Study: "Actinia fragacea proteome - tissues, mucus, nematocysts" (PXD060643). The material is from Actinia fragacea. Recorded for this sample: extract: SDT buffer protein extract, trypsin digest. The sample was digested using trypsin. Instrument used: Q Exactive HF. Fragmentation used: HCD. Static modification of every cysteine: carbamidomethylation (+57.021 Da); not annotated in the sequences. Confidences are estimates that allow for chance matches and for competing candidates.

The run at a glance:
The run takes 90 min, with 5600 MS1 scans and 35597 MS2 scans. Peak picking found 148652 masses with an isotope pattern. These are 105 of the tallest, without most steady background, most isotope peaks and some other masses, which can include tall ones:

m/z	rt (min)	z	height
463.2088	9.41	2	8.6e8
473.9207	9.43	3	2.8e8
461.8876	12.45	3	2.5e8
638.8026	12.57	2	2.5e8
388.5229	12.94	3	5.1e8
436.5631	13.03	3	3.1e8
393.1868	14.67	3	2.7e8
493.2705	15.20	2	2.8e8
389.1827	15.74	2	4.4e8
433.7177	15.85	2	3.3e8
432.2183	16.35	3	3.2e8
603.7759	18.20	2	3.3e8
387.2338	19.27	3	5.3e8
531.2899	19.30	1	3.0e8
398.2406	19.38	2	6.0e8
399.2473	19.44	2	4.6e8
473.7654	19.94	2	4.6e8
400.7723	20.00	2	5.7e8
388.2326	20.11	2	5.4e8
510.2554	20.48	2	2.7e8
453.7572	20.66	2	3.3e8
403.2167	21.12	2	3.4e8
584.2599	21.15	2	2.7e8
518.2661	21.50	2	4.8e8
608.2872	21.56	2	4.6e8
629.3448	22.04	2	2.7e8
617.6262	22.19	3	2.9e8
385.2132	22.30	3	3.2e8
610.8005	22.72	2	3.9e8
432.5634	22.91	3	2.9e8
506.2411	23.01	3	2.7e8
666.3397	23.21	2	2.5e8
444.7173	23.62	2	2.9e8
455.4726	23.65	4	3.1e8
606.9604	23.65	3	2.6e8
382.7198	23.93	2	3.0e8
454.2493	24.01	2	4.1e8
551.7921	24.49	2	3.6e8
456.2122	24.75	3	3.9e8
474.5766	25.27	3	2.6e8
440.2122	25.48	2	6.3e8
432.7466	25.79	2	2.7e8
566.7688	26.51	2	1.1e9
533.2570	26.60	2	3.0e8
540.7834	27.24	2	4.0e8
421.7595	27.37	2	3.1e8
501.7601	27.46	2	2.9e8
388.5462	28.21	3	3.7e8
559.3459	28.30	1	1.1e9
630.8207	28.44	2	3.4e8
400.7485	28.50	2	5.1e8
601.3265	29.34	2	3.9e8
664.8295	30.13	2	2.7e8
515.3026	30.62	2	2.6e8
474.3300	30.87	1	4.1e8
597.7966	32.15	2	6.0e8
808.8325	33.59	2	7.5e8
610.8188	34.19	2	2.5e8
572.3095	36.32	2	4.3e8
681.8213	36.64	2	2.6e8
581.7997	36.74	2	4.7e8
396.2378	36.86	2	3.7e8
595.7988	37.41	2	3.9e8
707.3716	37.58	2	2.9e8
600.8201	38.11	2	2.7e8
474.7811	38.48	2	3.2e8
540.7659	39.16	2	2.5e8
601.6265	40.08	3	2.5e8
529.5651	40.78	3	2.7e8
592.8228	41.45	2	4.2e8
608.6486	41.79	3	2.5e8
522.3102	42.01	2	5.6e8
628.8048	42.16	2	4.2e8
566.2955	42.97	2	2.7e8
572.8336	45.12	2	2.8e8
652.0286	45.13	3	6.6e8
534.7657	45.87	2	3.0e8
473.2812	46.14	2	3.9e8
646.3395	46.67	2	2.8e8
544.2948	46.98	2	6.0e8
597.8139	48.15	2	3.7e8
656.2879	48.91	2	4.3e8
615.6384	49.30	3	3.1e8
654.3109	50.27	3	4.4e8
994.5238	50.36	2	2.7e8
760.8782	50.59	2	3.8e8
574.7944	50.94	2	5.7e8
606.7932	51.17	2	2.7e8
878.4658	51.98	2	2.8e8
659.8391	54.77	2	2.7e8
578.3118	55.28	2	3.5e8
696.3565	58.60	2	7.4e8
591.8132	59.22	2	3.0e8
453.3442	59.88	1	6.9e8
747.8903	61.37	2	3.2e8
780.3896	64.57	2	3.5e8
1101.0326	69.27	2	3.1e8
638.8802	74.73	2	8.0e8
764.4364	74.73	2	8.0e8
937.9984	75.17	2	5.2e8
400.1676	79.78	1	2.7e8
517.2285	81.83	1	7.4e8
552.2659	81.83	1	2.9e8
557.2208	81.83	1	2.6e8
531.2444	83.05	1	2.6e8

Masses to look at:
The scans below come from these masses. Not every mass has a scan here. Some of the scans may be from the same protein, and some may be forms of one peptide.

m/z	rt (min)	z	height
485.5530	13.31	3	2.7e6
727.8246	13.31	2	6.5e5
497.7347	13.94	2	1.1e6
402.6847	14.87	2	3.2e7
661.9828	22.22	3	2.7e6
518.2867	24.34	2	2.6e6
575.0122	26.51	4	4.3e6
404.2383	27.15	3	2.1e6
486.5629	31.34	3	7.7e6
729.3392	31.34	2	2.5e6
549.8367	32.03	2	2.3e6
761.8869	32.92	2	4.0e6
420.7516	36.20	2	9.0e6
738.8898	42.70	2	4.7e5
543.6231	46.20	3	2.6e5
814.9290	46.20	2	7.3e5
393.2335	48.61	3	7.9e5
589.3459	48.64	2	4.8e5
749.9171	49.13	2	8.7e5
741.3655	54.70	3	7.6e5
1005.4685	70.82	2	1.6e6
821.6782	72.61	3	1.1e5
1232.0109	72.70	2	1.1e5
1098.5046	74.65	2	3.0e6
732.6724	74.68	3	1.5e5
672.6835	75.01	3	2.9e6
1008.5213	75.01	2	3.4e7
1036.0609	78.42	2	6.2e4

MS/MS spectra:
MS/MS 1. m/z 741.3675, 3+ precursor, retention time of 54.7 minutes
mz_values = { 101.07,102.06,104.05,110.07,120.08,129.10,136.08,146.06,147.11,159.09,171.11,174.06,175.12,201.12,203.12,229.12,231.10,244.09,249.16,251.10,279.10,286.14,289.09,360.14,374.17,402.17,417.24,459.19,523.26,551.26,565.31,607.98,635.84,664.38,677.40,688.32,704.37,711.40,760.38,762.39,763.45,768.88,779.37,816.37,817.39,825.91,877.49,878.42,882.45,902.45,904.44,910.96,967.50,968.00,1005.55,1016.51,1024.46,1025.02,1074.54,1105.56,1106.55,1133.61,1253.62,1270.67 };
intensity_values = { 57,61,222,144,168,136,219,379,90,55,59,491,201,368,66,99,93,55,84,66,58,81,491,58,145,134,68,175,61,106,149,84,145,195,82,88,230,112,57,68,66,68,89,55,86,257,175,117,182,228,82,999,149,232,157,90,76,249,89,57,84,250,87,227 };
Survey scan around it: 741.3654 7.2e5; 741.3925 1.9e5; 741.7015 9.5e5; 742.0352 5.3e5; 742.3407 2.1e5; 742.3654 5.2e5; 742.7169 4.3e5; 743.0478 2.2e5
Peptide matches:
1. (ac)-MDIGLNEHHQQNVVNYLR [99%]
Assignments: Imm-Q at 101.07 | Imm-E at 102.06 | Imm-M at 104.05 | Imm-H at 110.07 | Imm-Y at 136.08 | a1 at 146.06 | internal IG at 171.11 | b1 at 174.06 | y1 at 175.12 | internal DI-CO at 201.12 | internal DI at 229.12 | internal NE at 244.09 | internal DIG at 286.14 | b2 at 289.09 | a3 at 374.17 | b3 at 402.17 | b4 at 459.19 | y4 at 565.31 | y10(2+) at 635.84 | y5 at 664.38 | y11(2+) at 704.37 | y12-NH3(2+) at 760.38 | y6 at 763.45 | y12(2+) at 768.88 | y13-NH3(2+) at 817.39 | y13(2+) at 825.91 | y7 at 877.49 | y14(2+) at 882.45 | y15-NH3(2+) at 902.45 | y15(2+) at 910.96 | y16(2+) at 967.50 | y16(2+)+i at 968.00 | y8 at 1005.55 | y17-NH3(2+) at 1016.51 | y17(2+) at 1025.02 | y9 at 1133.61 | y10 at 1270.67

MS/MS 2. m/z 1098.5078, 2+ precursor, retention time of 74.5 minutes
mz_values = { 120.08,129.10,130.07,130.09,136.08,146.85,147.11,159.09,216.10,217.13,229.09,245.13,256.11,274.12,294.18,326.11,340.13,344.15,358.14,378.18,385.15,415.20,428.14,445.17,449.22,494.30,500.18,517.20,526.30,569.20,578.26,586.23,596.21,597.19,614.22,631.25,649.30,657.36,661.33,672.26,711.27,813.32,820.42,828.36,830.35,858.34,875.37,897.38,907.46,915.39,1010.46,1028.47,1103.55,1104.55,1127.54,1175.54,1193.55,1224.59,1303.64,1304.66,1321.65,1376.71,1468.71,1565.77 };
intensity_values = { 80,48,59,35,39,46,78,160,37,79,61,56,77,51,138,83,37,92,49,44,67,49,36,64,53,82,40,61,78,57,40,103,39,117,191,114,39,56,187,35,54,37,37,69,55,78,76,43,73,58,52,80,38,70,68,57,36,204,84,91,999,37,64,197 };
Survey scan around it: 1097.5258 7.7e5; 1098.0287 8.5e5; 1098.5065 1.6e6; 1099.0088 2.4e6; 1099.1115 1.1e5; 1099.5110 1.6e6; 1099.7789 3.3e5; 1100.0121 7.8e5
Peptide matches:
1. WSENNPFPPGYSYYSIFK [99%]
Assignments: Imm-F at 120.08 | y1-H2O at 129.10 | y1-NH3 at 130.09 | Imm-Y at 136.08 | y1 at 147.11 | Imm-W at 159.09 | internal PF-CO at 217.13 | internal NN at 229.09 | internal PF at 245.13 | b2-H2O at 256.11 | b2 at 274.12 | y2 at 294.18 | internal ENN-H2O at 340.13 | internal ENN at 358.14 | b3-H2O at 385.15 | internal PPGY at 415.20 | internal SENN at 445.17 | y4 at 494.30 | b4-NH3 at 500.18 | b4 at 517.20 | b5-NH3 at 614.22 | b5 at 631.25 | y5 at 657.36 | y11(2+) at 661.33 | b6-NH3 at 711.27 | y6 at 820.42 | b7-NH3 at 858.34 | b7 at 875.37 | y7 at 907.46 | y9 at 1127.54 | y10 at 1224.59 | y11-H2O at 1303.64 | y11-H2O+i at 1304.66 | y11 at 1321.65 | y12 at 1468.71 | y13 at 1565.77

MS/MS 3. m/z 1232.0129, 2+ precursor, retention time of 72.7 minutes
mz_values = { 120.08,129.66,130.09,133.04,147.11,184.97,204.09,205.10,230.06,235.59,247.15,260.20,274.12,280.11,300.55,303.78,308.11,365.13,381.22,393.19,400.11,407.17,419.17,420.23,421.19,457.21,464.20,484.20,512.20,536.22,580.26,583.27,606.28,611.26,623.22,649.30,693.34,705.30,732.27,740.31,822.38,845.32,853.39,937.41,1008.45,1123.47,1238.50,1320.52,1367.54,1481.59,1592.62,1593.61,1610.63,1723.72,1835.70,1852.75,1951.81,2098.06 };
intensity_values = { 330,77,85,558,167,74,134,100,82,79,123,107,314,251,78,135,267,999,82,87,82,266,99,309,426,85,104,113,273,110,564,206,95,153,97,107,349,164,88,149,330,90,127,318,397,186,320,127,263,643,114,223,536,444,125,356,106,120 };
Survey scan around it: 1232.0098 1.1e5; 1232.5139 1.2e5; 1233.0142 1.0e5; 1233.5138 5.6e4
Peptide matches:
1. GFCFVELENEDDADELCCIK [99%]
Assignments: Imm-F at 120.08 | y1-NH3 at 130.09 | Imm-C(cam) at 133.04 | y1 at 147.11 | b2 at 205.10 | internal FV at 247.15 | y2 at 260.20 | internal FC-CO at 280.11 | internal FC at 308.11 | b3 at 365.13 | internal CFV at 407.17 | y3 at 420.23 | a4 at 484.20 | b4 at 512.20 | internal CFVE at 536.22 | y4 at 580.26 | a5 at 583.27 | b5 at 611.26 | y5 at 693.34 | b6 at 740.31 | y6 at 822.38 | b7 at 853.39 | y7 at 937.41 | y8 at 1008.45 | y9 at 1123.47 | y10 at 1238.50 | y11 at 1367.54 | y12 at 1481.59 | y13-H2O at 1592.62 | y13-NH3 at 1593.61 | y13 at 1610.63 | y14 at 1723.72 | y15 at 1852.75 | y16 at 1951.81

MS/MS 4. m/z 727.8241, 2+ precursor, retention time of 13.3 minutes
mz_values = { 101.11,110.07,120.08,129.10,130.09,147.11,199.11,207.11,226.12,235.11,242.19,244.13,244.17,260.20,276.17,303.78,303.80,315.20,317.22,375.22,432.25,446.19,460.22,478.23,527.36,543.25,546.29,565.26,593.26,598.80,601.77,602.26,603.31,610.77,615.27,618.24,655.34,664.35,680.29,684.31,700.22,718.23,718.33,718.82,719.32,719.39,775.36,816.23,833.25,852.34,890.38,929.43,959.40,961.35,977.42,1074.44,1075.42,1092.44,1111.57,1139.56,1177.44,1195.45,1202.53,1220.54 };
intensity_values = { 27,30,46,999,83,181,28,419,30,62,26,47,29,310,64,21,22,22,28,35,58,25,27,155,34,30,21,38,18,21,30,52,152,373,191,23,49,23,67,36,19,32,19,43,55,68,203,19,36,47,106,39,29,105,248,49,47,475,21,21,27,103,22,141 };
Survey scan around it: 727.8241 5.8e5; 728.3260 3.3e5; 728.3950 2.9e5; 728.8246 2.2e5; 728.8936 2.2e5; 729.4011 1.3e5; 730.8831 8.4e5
Peptide matches:
1. SFKDSDGDGNGDLK [99%]
Assignments: Imm-K at 101.11 | Imm-F at 120.08 | y1-H2O at 129.10 | y1-NH3 at 130.09 | y1 at 147.11 | a2 at 207.11 | b2 at 235.11 | y2-H2O at 242.19 | internal KD at 244.13 | y2 at 260.20 | internal FK at 276.17 | y3 at 375.22 | y4 at 432.25 | internal KDSD at 446.19 | b4-H2O at 460.22 | b4 at 478.23 | y5 at 546.29 | b5 at 565.26 | y12-H2O(2+) at 601.77 | y12-NH3(2+) at 602.26 | y6 at 603.31 | y12(2+) at 610.77 | b6 at 680.29 | y13(2+) at 684.31 | p-H2O(2+) at 718.82 | p-NH3(2+) at 719.32 | y8 at 775.36 | b8 at 852.34 | y9 at 890.38 | y10-H2O at 959.40 | y10 at 977.42 | y11-H2O at 1074.44 | y11-NH3 at 1075.42 | y11 at 1092.44 | b12-H2O at 1177.44 | b12 at 1195.45 | y12-H2O at 1202.53 | y12 at 1220.54
Another precursor seems to contribute: RPSSDKEEPIGLK (2+, m/z 728.40): y3 at 317.22 | y5 at 527.36 | b5 at 543.25 | b8 at 929.43 | b10 at 1139.56

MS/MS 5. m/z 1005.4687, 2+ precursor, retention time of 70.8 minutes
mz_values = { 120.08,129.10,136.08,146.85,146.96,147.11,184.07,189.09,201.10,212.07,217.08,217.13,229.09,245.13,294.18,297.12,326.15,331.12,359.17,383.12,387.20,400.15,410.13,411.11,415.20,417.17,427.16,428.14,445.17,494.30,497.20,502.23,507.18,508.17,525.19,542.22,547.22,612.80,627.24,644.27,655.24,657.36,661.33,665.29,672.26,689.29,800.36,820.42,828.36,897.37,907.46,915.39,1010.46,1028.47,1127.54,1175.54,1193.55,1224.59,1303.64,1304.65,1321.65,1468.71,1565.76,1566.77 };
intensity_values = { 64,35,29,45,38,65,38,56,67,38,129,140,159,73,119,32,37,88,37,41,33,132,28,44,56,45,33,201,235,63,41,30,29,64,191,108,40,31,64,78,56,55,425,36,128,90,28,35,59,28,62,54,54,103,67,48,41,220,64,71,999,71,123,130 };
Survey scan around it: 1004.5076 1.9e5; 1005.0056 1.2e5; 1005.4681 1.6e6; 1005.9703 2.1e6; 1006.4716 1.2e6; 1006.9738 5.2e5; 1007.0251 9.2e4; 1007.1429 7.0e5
Compared with scan 2, the neutral mass is about 186.08 Da lighter. Shared peaks include scan 2's y6, y7, y9, y10, y11, y11(2+), y12 and y13. Moved by the same mass: scan 2's b4 to 331.12 (b3 here), b5 to 445.17 (b4 here), b7 to 689.29 (b6 here).
Peptide matches:
1. SENNPFPPGYSYYSIFK [99%]
Assignments: Imm-F at 120.08 | y1-H2O at 129.10 | Imm-Y at 136.08 | y1 at 147.11 | a2 at 189.09 | internal NN-CO at 201.10 | b2 at 217.08 | internal PF-CO at 217.13 | internal NN at 229.09 | internal PF at 245.13 | y2 at 294.18 | internal NNP at 326.15 | b3 at 331.12 | internal NPF at 359.17 | internal PPGY at 415.20 | a4 at 417.17 | b4-H2O at 427.16 | b4-NH3 at 428.14 | b4 at 445.17 | y4 at 494.30 | internal PPGYS at 502.23 | b5-NH3 at 525.19 | b5 at 542.22 | y10(2+) at 612.80 | y5 at 657.36 | y11(2+) at 661.33 | internal PPGYSY at 665.29 | b6-NH3 at 672.26 | b6 at 689.29 | y6 at 820.42 | y7 at 907.46 | y9 at 1127.54 | y10 at 1224.59 | y11-H2O at 1303.64 | y11-H2O+i at 1304.65 | y11 at 1321.65 | y12 at 1468.71 | y13 at 1565.76 | y13+i at 1566.77

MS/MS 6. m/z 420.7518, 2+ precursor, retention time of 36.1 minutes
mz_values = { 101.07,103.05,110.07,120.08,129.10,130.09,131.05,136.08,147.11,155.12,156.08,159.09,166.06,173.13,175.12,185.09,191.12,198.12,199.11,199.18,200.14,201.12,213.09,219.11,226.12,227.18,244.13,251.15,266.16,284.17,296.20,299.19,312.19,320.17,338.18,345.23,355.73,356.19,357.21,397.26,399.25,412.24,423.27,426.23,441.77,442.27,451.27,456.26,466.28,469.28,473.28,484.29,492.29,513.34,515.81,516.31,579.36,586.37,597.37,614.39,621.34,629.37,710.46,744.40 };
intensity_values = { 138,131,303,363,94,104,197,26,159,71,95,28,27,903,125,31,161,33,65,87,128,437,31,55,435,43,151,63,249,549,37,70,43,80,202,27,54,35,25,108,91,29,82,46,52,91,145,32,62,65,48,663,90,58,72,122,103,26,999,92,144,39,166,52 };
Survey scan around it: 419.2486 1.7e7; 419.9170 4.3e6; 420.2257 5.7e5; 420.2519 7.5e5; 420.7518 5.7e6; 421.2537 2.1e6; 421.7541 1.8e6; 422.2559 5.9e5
Peptide matches:
1. (carb)-SLLSIHK [85%]
Assignments: a1 at 103.05 | Imm-H at 110.07 | y1-H2O at 129.10 | y1-NH3 at 130.09 | b1 at 131.05 | y1 at 147.11 | internal LS-CO at 173.13 | internal LL-CO at 199.18 | internal LS at 201.12 | b2-H2O at 226.12 | internal LL at 227.18 | b2 at 244.13 | internal IH at 251.15 | y2-H2O at 266.16 | y2 at 284.17 | y5(2+) at 299.19 | internal SIH-H2O at 320.17 | internal SIH at 338.18 | y6(2+) at 355.73 | b3 at 357.21 | y3 at 397.26 | p-NH3(2+) at 412.24 | b4-H2O at 426.23 | internal LSIH at 451.27 | y4-H2O at 466.28 | y4 at 484.29 | y5-H2O at 579.36 | y5 at 597.37 | y6 at 710.46

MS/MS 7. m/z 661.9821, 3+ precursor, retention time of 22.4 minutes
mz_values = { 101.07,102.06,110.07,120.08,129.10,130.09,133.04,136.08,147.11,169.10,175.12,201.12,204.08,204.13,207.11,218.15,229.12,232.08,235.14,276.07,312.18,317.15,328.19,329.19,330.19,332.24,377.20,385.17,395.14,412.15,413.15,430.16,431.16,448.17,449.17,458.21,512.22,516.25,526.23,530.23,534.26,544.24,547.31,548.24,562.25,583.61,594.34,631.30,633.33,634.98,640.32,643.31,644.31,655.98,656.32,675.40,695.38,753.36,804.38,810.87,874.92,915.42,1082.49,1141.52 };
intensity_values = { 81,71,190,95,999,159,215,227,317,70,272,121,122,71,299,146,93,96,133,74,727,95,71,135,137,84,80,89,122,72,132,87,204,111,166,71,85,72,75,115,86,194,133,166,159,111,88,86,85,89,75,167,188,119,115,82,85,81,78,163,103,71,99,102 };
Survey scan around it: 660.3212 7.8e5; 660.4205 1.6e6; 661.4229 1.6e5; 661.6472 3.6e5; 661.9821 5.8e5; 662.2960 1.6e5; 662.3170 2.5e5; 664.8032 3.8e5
Peptide matches:
1. SFKDSDGDGNGDLKGITEK at M+1 [90%]
Assignments: Imm-E at 102.06 | Imm-F at 120.08 | y1-H2O at 129.10 | y1-NH3 at 130.09 | y1 at 147.11 | a2 at 207.11 | y3 at 377.20 | y5 at 547.31 | b5-NH3 at 548.24 | y17(3+) at 583.61 | p-NH3(3+) at 655.98 | y6 at 675.40 | y15(2+) at 753.36 | y16(2+) at 810.87 | y17(2+) at 874.92

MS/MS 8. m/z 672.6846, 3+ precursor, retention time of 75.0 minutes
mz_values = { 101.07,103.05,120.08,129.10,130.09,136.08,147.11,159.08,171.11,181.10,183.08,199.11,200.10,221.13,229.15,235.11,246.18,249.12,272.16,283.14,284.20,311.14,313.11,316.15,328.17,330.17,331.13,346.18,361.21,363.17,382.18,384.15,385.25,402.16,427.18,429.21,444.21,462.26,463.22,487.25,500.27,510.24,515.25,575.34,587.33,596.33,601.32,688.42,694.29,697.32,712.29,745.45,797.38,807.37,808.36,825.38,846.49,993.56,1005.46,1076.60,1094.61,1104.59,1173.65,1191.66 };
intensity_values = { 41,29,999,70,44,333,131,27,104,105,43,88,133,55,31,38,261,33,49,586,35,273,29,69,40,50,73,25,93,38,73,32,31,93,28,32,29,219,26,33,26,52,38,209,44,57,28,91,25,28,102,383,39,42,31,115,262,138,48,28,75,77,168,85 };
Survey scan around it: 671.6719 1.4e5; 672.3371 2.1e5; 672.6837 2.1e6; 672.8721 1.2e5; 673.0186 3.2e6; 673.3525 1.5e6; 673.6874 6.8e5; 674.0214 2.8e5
Peptide matches:
1. FYAQSDLPTFTGLITDVK [99%]
Assignments: Imm-Q at 101.07 | Imm-F at 120.08 | y1-H2O at 129.10 | y1-NH3 at 130.09 | Imm-Y at 136.08 | y1 at 147.11 | internal TG at 159.08 | internal GL at 171.11 | internal PT-H2O at 181.10 | internal PT at 199.11 | internal AQ at 200.10 | internal TF-CO at 221.13 | y2-NH3 at 229.15 | internal YA at 235.11 | y2 at 246.18 | internal TF at 249.12 | internal TGL at 272.16 | a2 at 283.14 | internal GLI at 284.20 | b2 at 311.14 | internal QSD-H2O at 313.11 | internal SDL at 316.15 | internal PTF-H2O at 328.17 | internal ITD at 330.17 | internal QSD at 331.13 | internal PTF at 346.18 | y3 at 361.21 | internal YAQ at 363.17 | b3 at 382.18 | internal TGLI at 385.25 | internal AQSD at 402.16 | internal QSDL at 444.21 | y4 at 462.26 | b4 at 510.24 | y5 at 575.34 | y11-H2O(2+) at 587.33 | y11(2+) at 596.33 | y6 at 688.42 | b6-H2O at 694.29 | b6 at 712.29 | y7 at 745.45 | a7 at 797.38 | b7-H2O at 807.37 | b7-NH3 at 808.36 | b7 at 825.38 | y8 at 846.49 | y9 at 993.56 | b9-H2O at 1005.46 | y10-H2O at 1076.60 | y10 at 1094.61 | y11-H2O at 1173.65 | y11 at 1191.66

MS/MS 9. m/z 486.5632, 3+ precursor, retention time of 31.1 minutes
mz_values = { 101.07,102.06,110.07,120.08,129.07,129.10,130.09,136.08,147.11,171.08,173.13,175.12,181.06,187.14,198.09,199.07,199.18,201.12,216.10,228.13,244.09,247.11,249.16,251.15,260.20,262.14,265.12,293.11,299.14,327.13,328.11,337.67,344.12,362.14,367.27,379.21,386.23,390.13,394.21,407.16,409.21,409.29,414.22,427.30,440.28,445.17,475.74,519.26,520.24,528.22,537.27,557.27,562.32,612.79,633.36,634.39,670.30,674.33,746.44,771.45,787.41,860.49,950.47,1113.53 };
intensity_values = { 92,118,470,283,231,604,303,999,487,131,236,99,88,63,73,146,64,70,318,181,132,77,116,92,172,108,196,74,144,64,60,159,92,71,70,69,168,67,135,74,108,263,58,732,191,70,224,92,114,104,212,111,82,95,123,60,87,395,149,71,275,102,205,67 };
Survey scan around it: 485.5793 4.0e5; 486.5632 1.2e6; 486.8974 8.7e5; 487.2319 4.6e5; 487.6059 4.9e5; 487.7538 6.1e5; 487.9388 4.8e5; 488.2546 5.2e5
Peptide matches:
1. TNEYYLHQFDK [99%]
Assignments: Imm-Q at 101.07 | Imm-E at 102.06 | Imm-H at 110.07 | Imm-F at 120.08 | y1-H2O at 129.10 | y1-NH3 at 130.09 | Imm-Y at 136.08 | y1 at 147.11 | b2-H2O at 198.09 | b2-NH3 at 199.07 | b2 at 216.10 | internal NE at 244.09 | internal LH at 251.15 | y2 at 262.14 | internal EY-CO at 265.12 | internal EY at 293.11 | b3-H2O at 327.13 | b3-NH3 at 328.11 | y5(2+) at 337.67 | internal LHQ at 379.21 | y6(2+) at 394.21 | internal NEY at 407.16 | y3 at 409.21 | internal YLH at 414.22 | y7(2+) at 475.74 | y4-H2O at 519.26 | y4-NH3 at 520.24 | internal HQFD at 528.22 | y4 at 537.27 | y8(2+) at 557.27 | y9-H2O(2+) at 612.79 | y10-NH3(2+) at 670.30 | y5 at 674.33 | y6 at 787.41 | y7 at 950.47 | y8 at 1113.53

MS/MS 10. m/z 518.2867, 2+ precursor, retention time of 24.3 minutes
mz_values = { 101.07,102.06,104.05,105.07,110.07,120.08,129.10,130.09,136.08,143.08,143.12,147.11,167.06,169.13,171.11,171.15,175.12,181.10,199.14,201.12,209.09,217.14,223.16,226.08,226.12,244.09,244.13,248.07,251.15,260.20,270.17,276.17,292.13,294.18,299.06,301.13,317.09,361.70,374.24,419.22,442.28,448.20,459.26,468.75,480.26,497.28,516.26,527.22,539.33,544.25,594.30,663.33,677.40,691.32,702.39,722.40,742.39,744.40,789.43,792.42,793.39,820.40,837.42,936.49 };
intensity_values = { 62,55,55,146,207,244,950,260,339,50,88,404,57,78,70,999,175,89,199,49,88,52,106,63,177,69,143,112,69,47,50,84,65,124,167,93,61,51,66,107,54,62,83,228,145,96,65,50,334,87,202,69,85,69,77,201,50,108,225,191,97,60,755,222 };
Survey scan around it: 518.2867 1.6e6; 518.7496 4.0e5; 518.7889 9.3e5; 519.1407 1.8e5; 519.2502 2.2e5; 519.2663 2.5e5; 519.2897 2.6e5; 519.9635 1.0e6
Peptide matches:
1. VVDKNWFK [99%]
Assignments: Imm-F at 120.08 | y1-H2O at 129.10 | y1-NH3 at 130.09 | y1 at 147.11 | a2 at 171.15 | b2 at 199.14 | internal DK at 244.13 | y2-H2O at 276.17 | y2 at 294.18 | internal NW at 301.13 | y5(2+) at 361.70 | y6(2+) at 419.22 | internal NWF at 448.20 | y7(2+) at 468.75 | y3 at 480.26 | internal DKNW at 544.25 | y4 at 594.30 | y5 at 722.40 | b6 at 742.39 | y6-NH3 at 820.40 | y6 at 837.42 | y7 at 936.49

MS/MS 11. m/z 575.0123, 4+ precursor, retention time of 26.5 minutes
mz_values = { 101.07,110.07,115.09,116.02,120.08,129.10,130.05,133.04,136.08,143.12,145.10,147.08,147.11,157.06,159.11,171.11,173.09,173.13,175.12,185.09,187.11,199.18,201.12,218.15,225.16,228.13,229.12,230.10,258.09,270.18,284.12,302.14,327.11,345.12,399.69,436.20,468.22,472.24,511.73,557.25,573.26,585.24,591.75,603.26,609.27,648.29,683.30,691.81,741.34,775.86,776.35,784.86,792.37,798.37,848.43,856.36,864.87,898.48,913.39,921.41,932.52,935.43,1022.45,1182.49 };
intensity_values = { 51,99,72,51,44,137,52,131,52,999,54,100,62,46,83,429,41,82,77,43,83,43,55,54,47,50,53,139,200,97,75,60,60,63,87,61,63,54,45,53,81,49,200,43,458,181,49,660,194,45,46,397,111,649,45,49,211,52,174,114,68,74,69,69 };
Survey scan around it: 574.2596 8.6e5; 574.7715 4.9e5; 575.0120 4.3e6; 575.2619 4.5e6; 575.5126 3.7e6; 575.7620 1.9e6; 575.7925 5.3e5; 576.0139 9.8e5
Peptide matches: unknown

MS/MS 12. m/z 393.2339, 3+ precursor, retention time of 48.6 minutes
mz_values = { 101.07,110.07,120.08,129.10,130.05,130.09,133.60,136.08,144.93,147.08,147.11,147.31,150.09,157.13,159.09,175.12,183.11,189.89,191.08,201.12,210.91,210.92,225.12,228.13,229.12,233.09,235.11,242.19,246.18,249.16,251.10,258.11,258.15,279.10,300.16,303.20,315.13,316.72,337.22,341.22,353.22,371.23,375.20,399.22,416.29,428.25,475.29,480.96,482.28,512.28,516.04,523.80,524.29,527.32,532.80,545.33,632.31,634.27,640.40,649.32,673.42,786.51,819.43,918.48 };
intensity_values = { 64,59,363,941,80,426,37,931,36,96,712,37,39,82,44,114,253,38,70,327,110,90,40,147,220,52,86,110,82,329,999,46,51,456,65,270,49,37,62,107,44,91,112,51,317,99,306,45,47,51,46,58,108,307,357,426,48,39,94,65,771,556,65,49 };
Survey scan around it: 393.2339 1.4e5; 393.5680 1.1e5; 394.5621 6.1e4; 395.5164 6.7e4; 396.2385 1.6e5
Peptide matches:
1. LDYLKELGVK [99%]
Assignments: y1-H2O at 129.10 | y1-NH3 at 130.09 | Imm-Y at 136.08 | y1 at 147.11 | a2 at 201.12 | b2 at 229.12 | internal LK at 242.19 | y2 at 246.18 | internal DY-CO at 251.10 | internal KE at 258.15 | internal DY at 279.10 | internal ELG at 300.16 | y3 at 303.20 | y6(2+) at 337.22 | internal LKE-H2O at 353.22 | internal LKE at 371.23 | internal ELGV at 399.22 | y4 at 416.29 | internal KELG at 428.25 | y8(2+) at 475.29 | y9-H2O(2+) at 523.80 | y9-NH3(2+) at 524.29 | y5-H2O at 527.32 | y9(2+) at 532.80 | y5 at 545.33 | y6 at 673.42 | y7 at 786.51

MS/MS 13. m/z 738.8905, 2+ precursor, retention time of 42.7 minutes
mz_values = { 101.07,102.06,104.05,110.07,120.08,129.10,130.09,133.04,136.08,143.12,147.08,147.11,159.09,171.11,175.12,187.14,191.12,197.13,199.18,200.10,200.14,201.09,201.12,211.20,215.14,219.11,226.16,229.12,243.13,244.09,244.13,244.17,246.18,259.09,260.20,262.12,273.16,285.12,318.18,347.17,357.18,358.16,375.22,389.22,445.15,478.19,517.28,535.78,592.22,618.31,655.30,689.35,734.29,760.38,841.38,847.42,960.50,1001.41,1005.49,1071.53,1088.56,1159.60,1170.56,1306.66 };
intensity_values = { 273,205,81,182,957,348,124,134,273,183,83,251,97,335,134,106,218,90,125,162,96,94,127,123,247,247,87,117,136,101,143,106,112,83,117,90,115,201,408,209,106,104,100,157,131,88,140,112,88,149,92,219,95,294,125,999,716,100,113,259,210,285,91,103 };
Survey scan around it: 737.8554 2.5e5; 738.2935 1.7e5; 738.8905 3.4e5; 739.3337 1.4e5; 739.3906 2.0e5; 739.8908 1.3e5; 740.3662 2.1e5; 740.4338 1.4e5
Peptide matches:
1. VAFAQLSAANEEVK [99%]
Assignments: Imm-Q at 101.07 | Imm-E at 102.06 | Imm-F at 120.08 | y1-H2O at 129.10 | y1-NH3 at 130.09 | a2 at 143.12 | y1 at 147.11 | b2 at 171.11 | internal AF-CO at 191.12 | internal AQ at 200.10 | internal LS at 201.12 | internal AF at 219.11 | internal EV at 229.12 | internal NE at 244.09 | y2 at 246.18 | internal EE at 259.09 | b3 at 318.18 | internal FAQ at 347.17 | internal EEV at 358.16 | y3 at 375.22 | b4 at 389.22 | b5 at 517.28 | y10-H2O(2+) at 535.78 | y5 at 618.31 | y6 at 689.35 | y7 at 760.38 | y8 at 847.42 | y9 at 960.50 | y10-NH3 at 1071.53 | y10 at 1088.56 | y11 at 1159.60 | y12 at 1306.66

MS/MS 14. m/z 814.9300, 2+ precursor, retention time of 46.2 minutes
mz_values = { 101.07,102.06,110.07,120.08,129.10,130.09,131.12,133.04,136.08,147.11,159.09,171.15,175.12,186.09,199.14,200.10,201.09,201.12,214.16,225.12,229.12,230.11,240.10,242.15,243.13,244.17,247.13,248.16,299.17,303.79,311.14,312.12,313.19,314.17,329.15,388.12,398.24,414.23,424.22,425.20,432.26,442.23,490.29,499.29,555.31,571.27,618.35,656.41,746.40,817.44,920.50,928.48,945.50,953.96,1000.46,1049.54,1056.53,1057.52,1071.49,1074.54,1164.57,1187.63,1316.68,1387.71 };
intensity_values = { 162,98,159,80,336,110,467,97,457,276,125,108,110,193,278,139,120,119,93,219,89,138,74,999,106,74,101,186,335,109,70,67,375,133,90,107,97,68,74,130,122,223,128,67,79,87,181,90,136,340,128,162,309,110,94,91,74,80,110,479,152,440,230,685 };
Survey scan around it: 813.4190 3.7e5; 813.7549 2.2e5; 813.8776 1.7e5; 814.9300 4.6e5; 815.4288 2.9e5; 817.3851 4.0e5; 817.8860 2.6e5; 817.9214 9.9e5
Peptide matches:
1. LQAELEQAQQELTK [99%]
Assignments: Imm-Q at 101.07 | Imm-E at 102.06 | y1-H2O at 129.10 | y1-NH3 at 130.09 | y1 at 147.11 | internal QA at 200.10 | internal AE at 201.09 | a2 at 214.16 | b2-NH3 at 225.12 | b2 at 242.15 | internal EL at 243.13 | y2 at 248.16 | internal QAE-H2O at 311.14 | b3 at 313.19 | internal AEL at 314.17 | internal QAE at 329.15 | a4 at 414.23 | b4-H2O at 424.22 | b4-NH3 at 425.20 | b4 at 442.23 | y4 at 490.29 | b5 at 555.31 | y5 at 618.35 | y6 at 746.40 | y7 at 817.44 | y8-NH3 at 928.48 | y8 at 945.50 | y9-H2O at 1056.53 | y9-NH3 at 1057.52 | y9 at 1074.54 | y10 at 1187.63 | y11 at 1316.68 | y12 at 1387.71

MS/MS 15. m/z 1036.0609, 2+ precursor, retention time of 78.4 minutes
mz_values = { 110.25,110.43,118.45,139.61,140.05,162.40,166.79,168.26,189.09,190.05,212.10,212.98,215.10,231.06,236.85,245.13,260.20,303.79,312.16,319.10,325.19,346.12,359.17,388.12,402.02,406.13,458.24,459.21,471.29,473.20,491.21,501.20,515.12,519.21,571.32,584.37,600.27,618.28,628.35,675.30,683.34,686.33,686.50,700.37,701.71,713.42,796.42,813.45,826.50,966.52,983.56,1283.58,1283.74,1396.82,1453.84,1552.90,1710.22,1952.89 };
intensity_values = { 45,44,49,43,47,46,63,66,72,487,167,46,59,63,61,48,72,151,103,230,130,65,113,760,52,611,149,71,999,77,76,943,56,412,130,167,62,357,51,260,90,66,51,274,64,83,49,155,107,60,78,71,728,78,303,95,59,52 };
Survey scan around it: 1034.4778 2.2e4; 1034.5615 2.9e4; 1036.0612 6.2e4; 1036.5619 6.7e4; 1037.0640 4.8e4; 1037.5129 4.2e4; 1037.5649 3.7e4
Peptide matches:
1. (ac)-M(ox)ESLVGLPFNVLEIPNLK [99%]
Assignments: b1 at 190.05 | internal PN at 212.10 | internal PF at 245.13 | y2 at 260.20 | b2 at 319.10 | internal IPN at 325.19 | internal PFN at 359.17 | b3-H2O at 388.12 | b3 at 406.13 | internal PFNV at 458.24 | y4 at 471.29 | a4 at 491.21 | b4-H2O at 501.20 | b4 at 519.21 | internal PFNVL at 571.32 | y5 at 584.37 | b5-H2O at 600.27 | b5 at 618.28 | b6 at 675.30 | internal PFNVLE at 700.37 | y6 at 713.42 | y7 at 826.50 | y11 at 1283.74 | y12 at 1396.82 | y13 at 1453.84 | y14 at 1552.90

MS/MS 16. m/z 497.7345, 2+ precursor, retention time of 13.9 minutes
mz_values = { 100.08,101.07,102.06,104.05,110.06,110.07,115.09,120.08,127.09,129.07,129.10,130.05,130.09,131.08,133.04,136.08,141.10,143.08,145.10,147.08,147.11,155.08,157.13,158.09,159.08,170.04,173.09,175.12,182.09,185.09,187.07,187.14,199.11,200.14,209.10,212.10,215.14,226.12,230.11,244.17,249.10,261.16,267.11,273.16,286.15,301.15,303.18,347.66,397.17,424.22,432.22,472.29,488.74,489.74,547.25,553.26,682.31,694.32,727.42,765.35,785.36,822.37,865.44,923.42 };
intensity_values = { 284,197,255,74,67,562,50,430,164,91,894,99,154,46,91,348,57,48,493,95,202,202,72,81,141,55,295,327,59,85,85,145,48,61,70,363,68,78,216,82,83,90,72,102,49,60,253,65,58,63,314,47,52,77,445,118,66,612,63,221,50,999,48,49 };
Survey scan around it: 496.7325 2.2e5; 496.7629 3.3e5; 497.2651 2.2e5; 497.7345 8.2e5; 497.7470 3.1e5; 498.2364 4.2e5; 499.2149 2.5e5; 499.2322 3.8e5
Peptide matches:
1. ATGAFDEQR [99%]
Assignments: Imm-Q at 101.07 | Imm-E at 102.06 | Imm-F at 120.08 | internal GA at 129.07 | internal TG-CO at 131.08 | a2 at 145.10 | b2-H2O at 155.08 | y1-NH3 at 158.09 | internal TG at 159.08 | b2 at 173.09 | y1 at 175.12 | b3-H2O at 212.10 | b3 at 230.11 | a4 at 273.16 | y2-NH3 at 286.15 | b4 at 301.15 | y2 at 303.18 | y5(2+) at 347.66 | y3 at 432.22 | y4 at 547.25 | y5 at 694.32 | y6 at 765.35 | y7 at 822.37 | y8 at 923.42

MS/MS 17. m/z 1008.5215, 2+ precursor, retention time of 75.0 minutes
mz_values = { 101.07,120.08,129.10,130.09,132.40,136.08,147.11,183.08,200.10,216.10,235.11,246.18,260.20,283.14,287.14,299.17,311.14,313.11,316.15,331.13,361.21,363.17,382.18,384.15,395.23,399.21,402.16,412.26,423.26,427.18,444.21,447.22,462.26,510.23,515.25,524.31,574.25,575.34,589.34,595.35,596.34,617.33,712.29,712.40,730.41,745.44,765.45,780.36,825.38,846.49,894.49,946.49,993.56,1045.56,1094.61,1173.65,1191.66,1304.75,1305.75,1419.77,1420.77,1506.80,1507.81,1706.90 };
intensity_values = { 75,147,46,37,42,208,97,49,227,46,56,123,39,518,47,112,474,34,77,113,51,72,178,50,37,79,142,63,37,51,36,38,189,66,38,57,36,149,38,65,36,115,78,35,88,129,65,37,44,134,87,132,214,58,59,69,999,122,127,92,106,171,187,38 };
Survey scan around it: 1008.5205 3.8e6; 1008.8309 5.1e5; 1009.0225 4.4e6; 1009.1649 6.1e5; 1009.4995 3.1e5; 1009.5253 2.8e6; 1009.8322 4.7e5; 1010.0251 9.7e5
Same neutral mass as scan 8, at another charge and at about the same time. The peaks in common include that scan's y4, y5, y7, y8, y9, y10, y11 and y11(2+).
Peptide matches:
1. FYAQSDLPTFTGLITDVK [99%]
Assignments: Imm-Q at 101.07 | Imm-F at 120.08 | y1-H2O at 129.10 | y1-NH3 at 130.09 | Imm-Y at 136.08 | y1 at 147.11 | internal AQ at 200.10 | internal QS at 216.10 | internal YA at 235.11 | y2 at 246.18 | a2 at 283.14 | internal AQS at 287.14 | b2 at 311.14 | internal QSD-H2O at 313.11 | internal SDL at 316.15 | internal QSD at 331.13 | y3 at 361.21 | internal YAQ at 363.17 | b3 at 382.18 | internal AQSD at 402.16 | internal QSDL at 444.21 | internal PTFT at 447.22 | y4 at 462.26 | b4 at 510.23 | y5 at 575.34 | y11(2+) at 596.34 | internal PTFTGL at 617.33 | b6 at 712.29 | y7 at 745.44 | b7 at 825.38 | y8 at 846.49 | y9 at 993.56 | y10 at 1094.61 | y11-H2O at 1173.65 | y11 at 1191.66 | y12 at 1304.75 | y12+i at 1305.75 | y13 at 1419.77 | y13+i at 1420.77 | y14 at 1506.80 | y14+i at 1507.81

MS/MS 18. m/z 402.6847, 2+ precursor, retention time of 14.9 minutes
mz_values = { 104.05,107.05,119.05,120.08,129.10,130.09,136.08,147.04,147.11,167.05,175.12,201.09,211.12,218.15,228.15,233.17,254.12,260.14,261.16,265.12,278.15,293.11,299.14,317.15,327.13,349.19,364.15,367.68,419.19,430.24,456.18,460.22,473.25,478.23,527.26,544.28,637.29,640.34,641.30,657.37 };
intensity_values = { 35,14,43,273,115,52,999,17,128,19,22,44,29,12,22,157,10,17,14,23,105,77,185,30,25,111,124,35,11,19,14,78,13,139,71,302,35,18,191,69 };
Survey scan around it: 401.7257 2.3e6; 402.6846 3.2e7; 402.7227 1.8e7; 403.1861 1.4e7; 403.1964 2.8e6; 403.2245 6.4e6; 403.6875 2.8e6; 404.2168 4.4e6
Peptide matches: unidentified

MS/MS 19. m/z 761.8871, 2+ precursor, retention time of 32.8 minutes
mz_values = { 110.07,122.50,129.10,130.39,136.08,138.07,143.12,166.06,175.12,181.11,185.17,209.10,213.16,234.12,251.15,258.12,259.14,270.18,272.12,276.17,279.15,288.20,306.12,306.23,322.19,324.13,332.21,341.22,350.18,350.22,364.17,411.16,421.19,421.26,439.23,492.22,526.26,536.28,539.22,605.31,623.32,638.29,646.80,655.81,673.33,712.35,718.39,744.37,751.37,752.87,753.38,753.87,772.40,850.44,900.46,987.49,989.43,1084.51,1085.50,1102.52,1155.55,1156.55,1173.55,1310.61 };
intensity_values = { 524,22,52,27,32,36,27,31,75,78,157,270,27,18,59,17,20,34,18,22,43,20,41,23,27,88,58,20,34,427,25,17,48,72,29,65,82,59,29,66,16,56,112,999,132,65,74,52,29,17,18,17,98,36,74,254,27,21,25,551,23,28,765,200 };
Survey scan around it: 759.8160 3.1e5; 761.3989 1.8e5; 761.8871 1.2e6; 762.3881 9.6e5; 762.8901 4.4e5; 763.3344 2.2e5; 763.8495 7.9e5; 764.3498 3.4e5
Peptide matches: unassigned

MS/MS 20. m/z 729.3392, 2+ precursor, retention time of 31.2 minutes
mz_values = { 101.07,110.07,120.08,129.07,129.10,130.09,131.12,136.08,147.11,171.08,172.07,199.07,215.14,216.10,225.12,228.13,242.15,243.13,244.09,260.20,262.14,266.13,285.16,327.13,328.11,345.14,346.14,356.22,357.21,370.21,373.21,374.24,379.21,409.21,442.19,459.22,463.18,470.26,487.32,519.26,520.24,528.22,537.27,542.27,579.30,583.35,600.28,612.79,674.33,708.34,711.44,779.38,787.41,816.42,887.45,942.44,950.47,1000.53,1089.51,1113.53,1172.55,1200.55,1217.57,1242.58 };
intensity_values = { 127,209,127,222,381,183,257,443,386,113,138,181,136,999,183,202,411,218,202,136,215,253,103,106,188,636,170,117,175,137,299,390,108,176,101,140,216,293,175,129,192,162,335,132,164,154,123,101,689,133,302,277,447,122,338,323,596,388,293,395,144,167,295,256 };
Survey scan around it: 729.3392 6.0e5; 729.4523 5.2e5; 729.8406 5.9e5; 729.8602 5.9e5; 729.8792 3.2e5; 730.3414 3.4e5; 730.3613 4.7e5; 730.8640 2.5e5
The same neutral mass as scan 9, in a different charge state and at about the same time. The peaks in common include that scan's y1, y2, y3, y4, y5, y6, y7 and y8.
Peptide matches:
1. TNEYYLHQFDK [99%]
Assignments: Imm-Q at 101.07 | Imm-H at 110.07 | Imm-F at 120.08 | y1-H2O at 129.10 | y1-NH3 at 130.09 | Imm-Y at 136.08 | y1 at 147.11 | b2-NH3 at 199.07 | b2 at 216.10 | internal NE at 244.09 | y2 at 262.14 | internal HQ at 266.13 | b3-H2O at 327.13 | b3-NH3 at 328.11 | b3 at 345.14 | internal LHQ at 379.21 | y3 at 409.21 | y4-H2O at 519.26 | y4-NH3 at 520.24 | internal HQFD at 528.22 | y4 at 537.27 | internal YLHQ at 542.27 | y9-H2O(2+) at 612.79 | y5 at 674.33 | y6 at 787.41 | y7 at 950.47 | y8 at 1113.53 | y9 at 1242.58

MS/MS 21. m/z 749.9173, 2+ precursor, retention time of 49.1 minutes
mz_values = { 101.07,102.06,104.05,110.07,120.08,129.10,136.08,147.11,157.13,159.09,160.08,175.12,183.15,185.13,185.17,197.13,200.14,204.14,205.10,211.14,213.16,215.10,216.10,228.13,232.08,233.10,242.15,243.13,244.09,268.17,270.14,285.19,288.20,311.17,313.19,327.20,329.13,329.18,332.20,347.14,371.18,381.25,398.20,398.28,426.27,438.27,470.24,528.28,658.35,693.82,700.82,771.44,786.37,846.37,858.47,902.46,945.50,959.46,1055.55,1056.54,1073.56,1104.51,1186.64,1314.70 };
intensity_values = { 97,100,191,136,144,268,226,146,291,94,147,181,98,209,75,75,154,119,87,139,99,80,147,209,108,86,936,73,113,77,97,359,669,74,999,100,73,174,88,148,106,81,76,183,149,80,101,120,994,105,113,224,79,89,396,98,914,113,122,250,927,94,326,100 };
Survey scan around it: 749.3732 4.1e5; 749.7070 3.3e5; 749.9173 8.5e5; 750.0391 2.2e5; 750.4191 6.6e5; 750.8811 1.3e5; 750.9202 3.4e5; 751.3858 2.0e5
Peptide matches:
1. ALGAIQSSLPASDLR [99%]
Assignments: Imm-Q at 101.07 | a2 at 157.13 | y1 at 175.12 | internal LP-CO at 183.15 | b2 at 185.13 | internal LP at 211.14 | internal QS at 216.10 | b3 at 242.15 | a4 at 285.19 | y2 at 288.20 | internal IQS-H2O at 311.17 | b4 at 313.19 | internal IQS at 329.18 | a5 at 398.28 | b5 at 426.27 | y10-H2O(2+) at 528.28 | y6 at 658.35 | y7 at 771.44 | y8 at 858.47 | y9 at 945.50 | y10-H2O at 1055.55 | y10-NH3 at 1056.54 | y10 at 1073.56 | y11 at 1186.64 | y13 at 1314.70

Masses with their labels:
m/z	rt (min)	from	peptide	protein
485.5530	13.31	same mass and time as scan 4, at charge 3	SFKDSDGDGNGDLK	Neutral and basic amino acid transport protein rBAT-like (A0A6P8ITS1)
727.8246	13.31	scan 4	SFKDSDGDGNGDLK	Neutral and basic amino acid transport protein rBAT-like (A0A6P8ITS1)
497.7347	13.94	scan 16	ATGAFDEQR	Leucine zipper transcription factor-like protein 1 (A0A6P8IBW7)
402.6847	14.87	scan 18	unknown	-
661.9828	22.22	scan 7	SFKDSDGDGNGDLKGITEK at M+1	Neutral and basic amino acid transport protein rBAT-like (A0A6P8ITS1)
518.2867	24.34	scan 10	VVDKNWFK	Neutral and basic amino acid transport protein rBAT-like (A0A6P8ITS1)
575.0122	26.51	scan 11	unknown	-
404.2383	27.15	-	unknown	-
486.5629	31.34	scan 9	TNEYYLHQFDK	Neutral and basic amino acid transport protein rBAT-like (A0A6P8ITS1)
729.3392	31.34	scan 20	TNEYYLHQFDK	Neutral and basic amino acid transport protein rBAT-like (A0A6P8ITS1)
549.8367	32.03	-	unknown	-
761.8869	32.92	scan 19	unknown	-
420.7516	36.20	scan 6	(carb)-SLLSIHK	Endothelin-converting enzyme 1-like (A0A6P8J544)
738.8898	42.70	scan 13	VAFAQLSAANEEVK	Tax1-binding protein 1 homolog B-like (A0A6P8IPH2)
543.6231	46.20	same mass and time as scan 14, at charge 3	LQAELEQAQQELTK	Leucine zipper transcription factor-like protein 1 (A0A6P8IBW7)
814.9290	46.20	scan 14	LQAELEQAQQELTK	Leucine zipper transcription factor-like protein 1 (A0A6P8IBW7)
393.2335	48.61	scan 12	LDYLKELGVK	Neutral and basic amino acid transport protein rBAT-like (A0A6P8ITS1)
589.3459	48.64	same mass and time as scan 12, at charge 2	LDYLKELGVK	Neutral and basic amino acid transport protein rBAT-like (A0A6P8ITS1)
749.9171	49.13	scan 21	ALGAIQSSLPASDLR	Tax1-binding protein 1 homolog B-like (A0A6P8IPH2)
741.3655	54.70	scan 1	(ac)-MDIGLNEHHQQNVVNYLR	Leucine zipper transcription factor-like protein 1 (A0A6P8IBW7)
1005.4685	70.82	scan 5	SENNPFPPGYSYYSIFK	Endothelin-converting enzyme 1-like (A0A6P8J544)
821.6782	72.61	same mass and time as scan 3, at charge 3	GFCFVELENEDDADELCCIK	Glycine-rich RNA-binding protein 10-like (A0A6P8HU01)
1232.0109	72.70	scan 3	GFCFVELENEDDADELCCIK	Glycine-rich RNA-binding protein 10-like (A0A6P8HU01)
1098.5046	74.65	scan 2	WSENNPFPPGYSYYSIFK	Endothelin-converting enzyme 1-like (A0A6P8J544)
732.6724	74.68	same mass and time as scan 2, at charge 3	WSENNPFPPGYSYYSIFK	Endothelin-converting enzyme 1-like (A0A6P8J544)
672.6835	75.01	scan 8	FYAQSDLPTFTGLITDVK	Neutral and basic amino acid transport protein rBAT-like (A0A6P8ITS1)
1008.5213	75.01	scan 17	FYAQSDLPTFTGLITDVK	Neutral and basic amino acid transport protein rBAT-like (A0A6P8ITS1)
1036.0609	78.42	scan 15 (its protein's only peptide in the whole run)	(ac)-M(ox)ESLVGLPFNVLEIPNLK	Oligosaccharyltransferase complex subunit (A0A6P8I2X3) (rests on one peptide)

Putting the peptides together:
- Scans 1, 14 and 16: 3 peptides of Leucine zipper transcription factor-like protein 1 (LOC116298142, A0A6P8IBW7, Actinia tenebrosa). These scans cover residues 1-18, 178-186 and 254-267 of its 303 residues.
- Scans 2, 5 and 6: 3 peptides of Endothelin-converting enzyme 1-like (LOC116308839, A0A6P8J544, Actinia tenebrosa). These scans cover residues 111-128 and 207-213 of its 280 residues.
- Scans 4, 7, 8, 9, 10, 12, 17 and 20: 6 peptides of Neutral and basic amino acid transport protein rBAT-like (LOC116304662, A0A6P8ITS1, Actinia tenebrosa). These scans cover residues 76-83, 94-122, 216-226 and 333-350 of its 568 residues.
- Scans 13 and 21: 2 peptides of Tax1-binding protein 1 homolog B-like (LOC116302967, A0A6P8IPH2, Actinia tenebrosa). These scans cover residues 563-576 and 641-655 of its 1028 residues.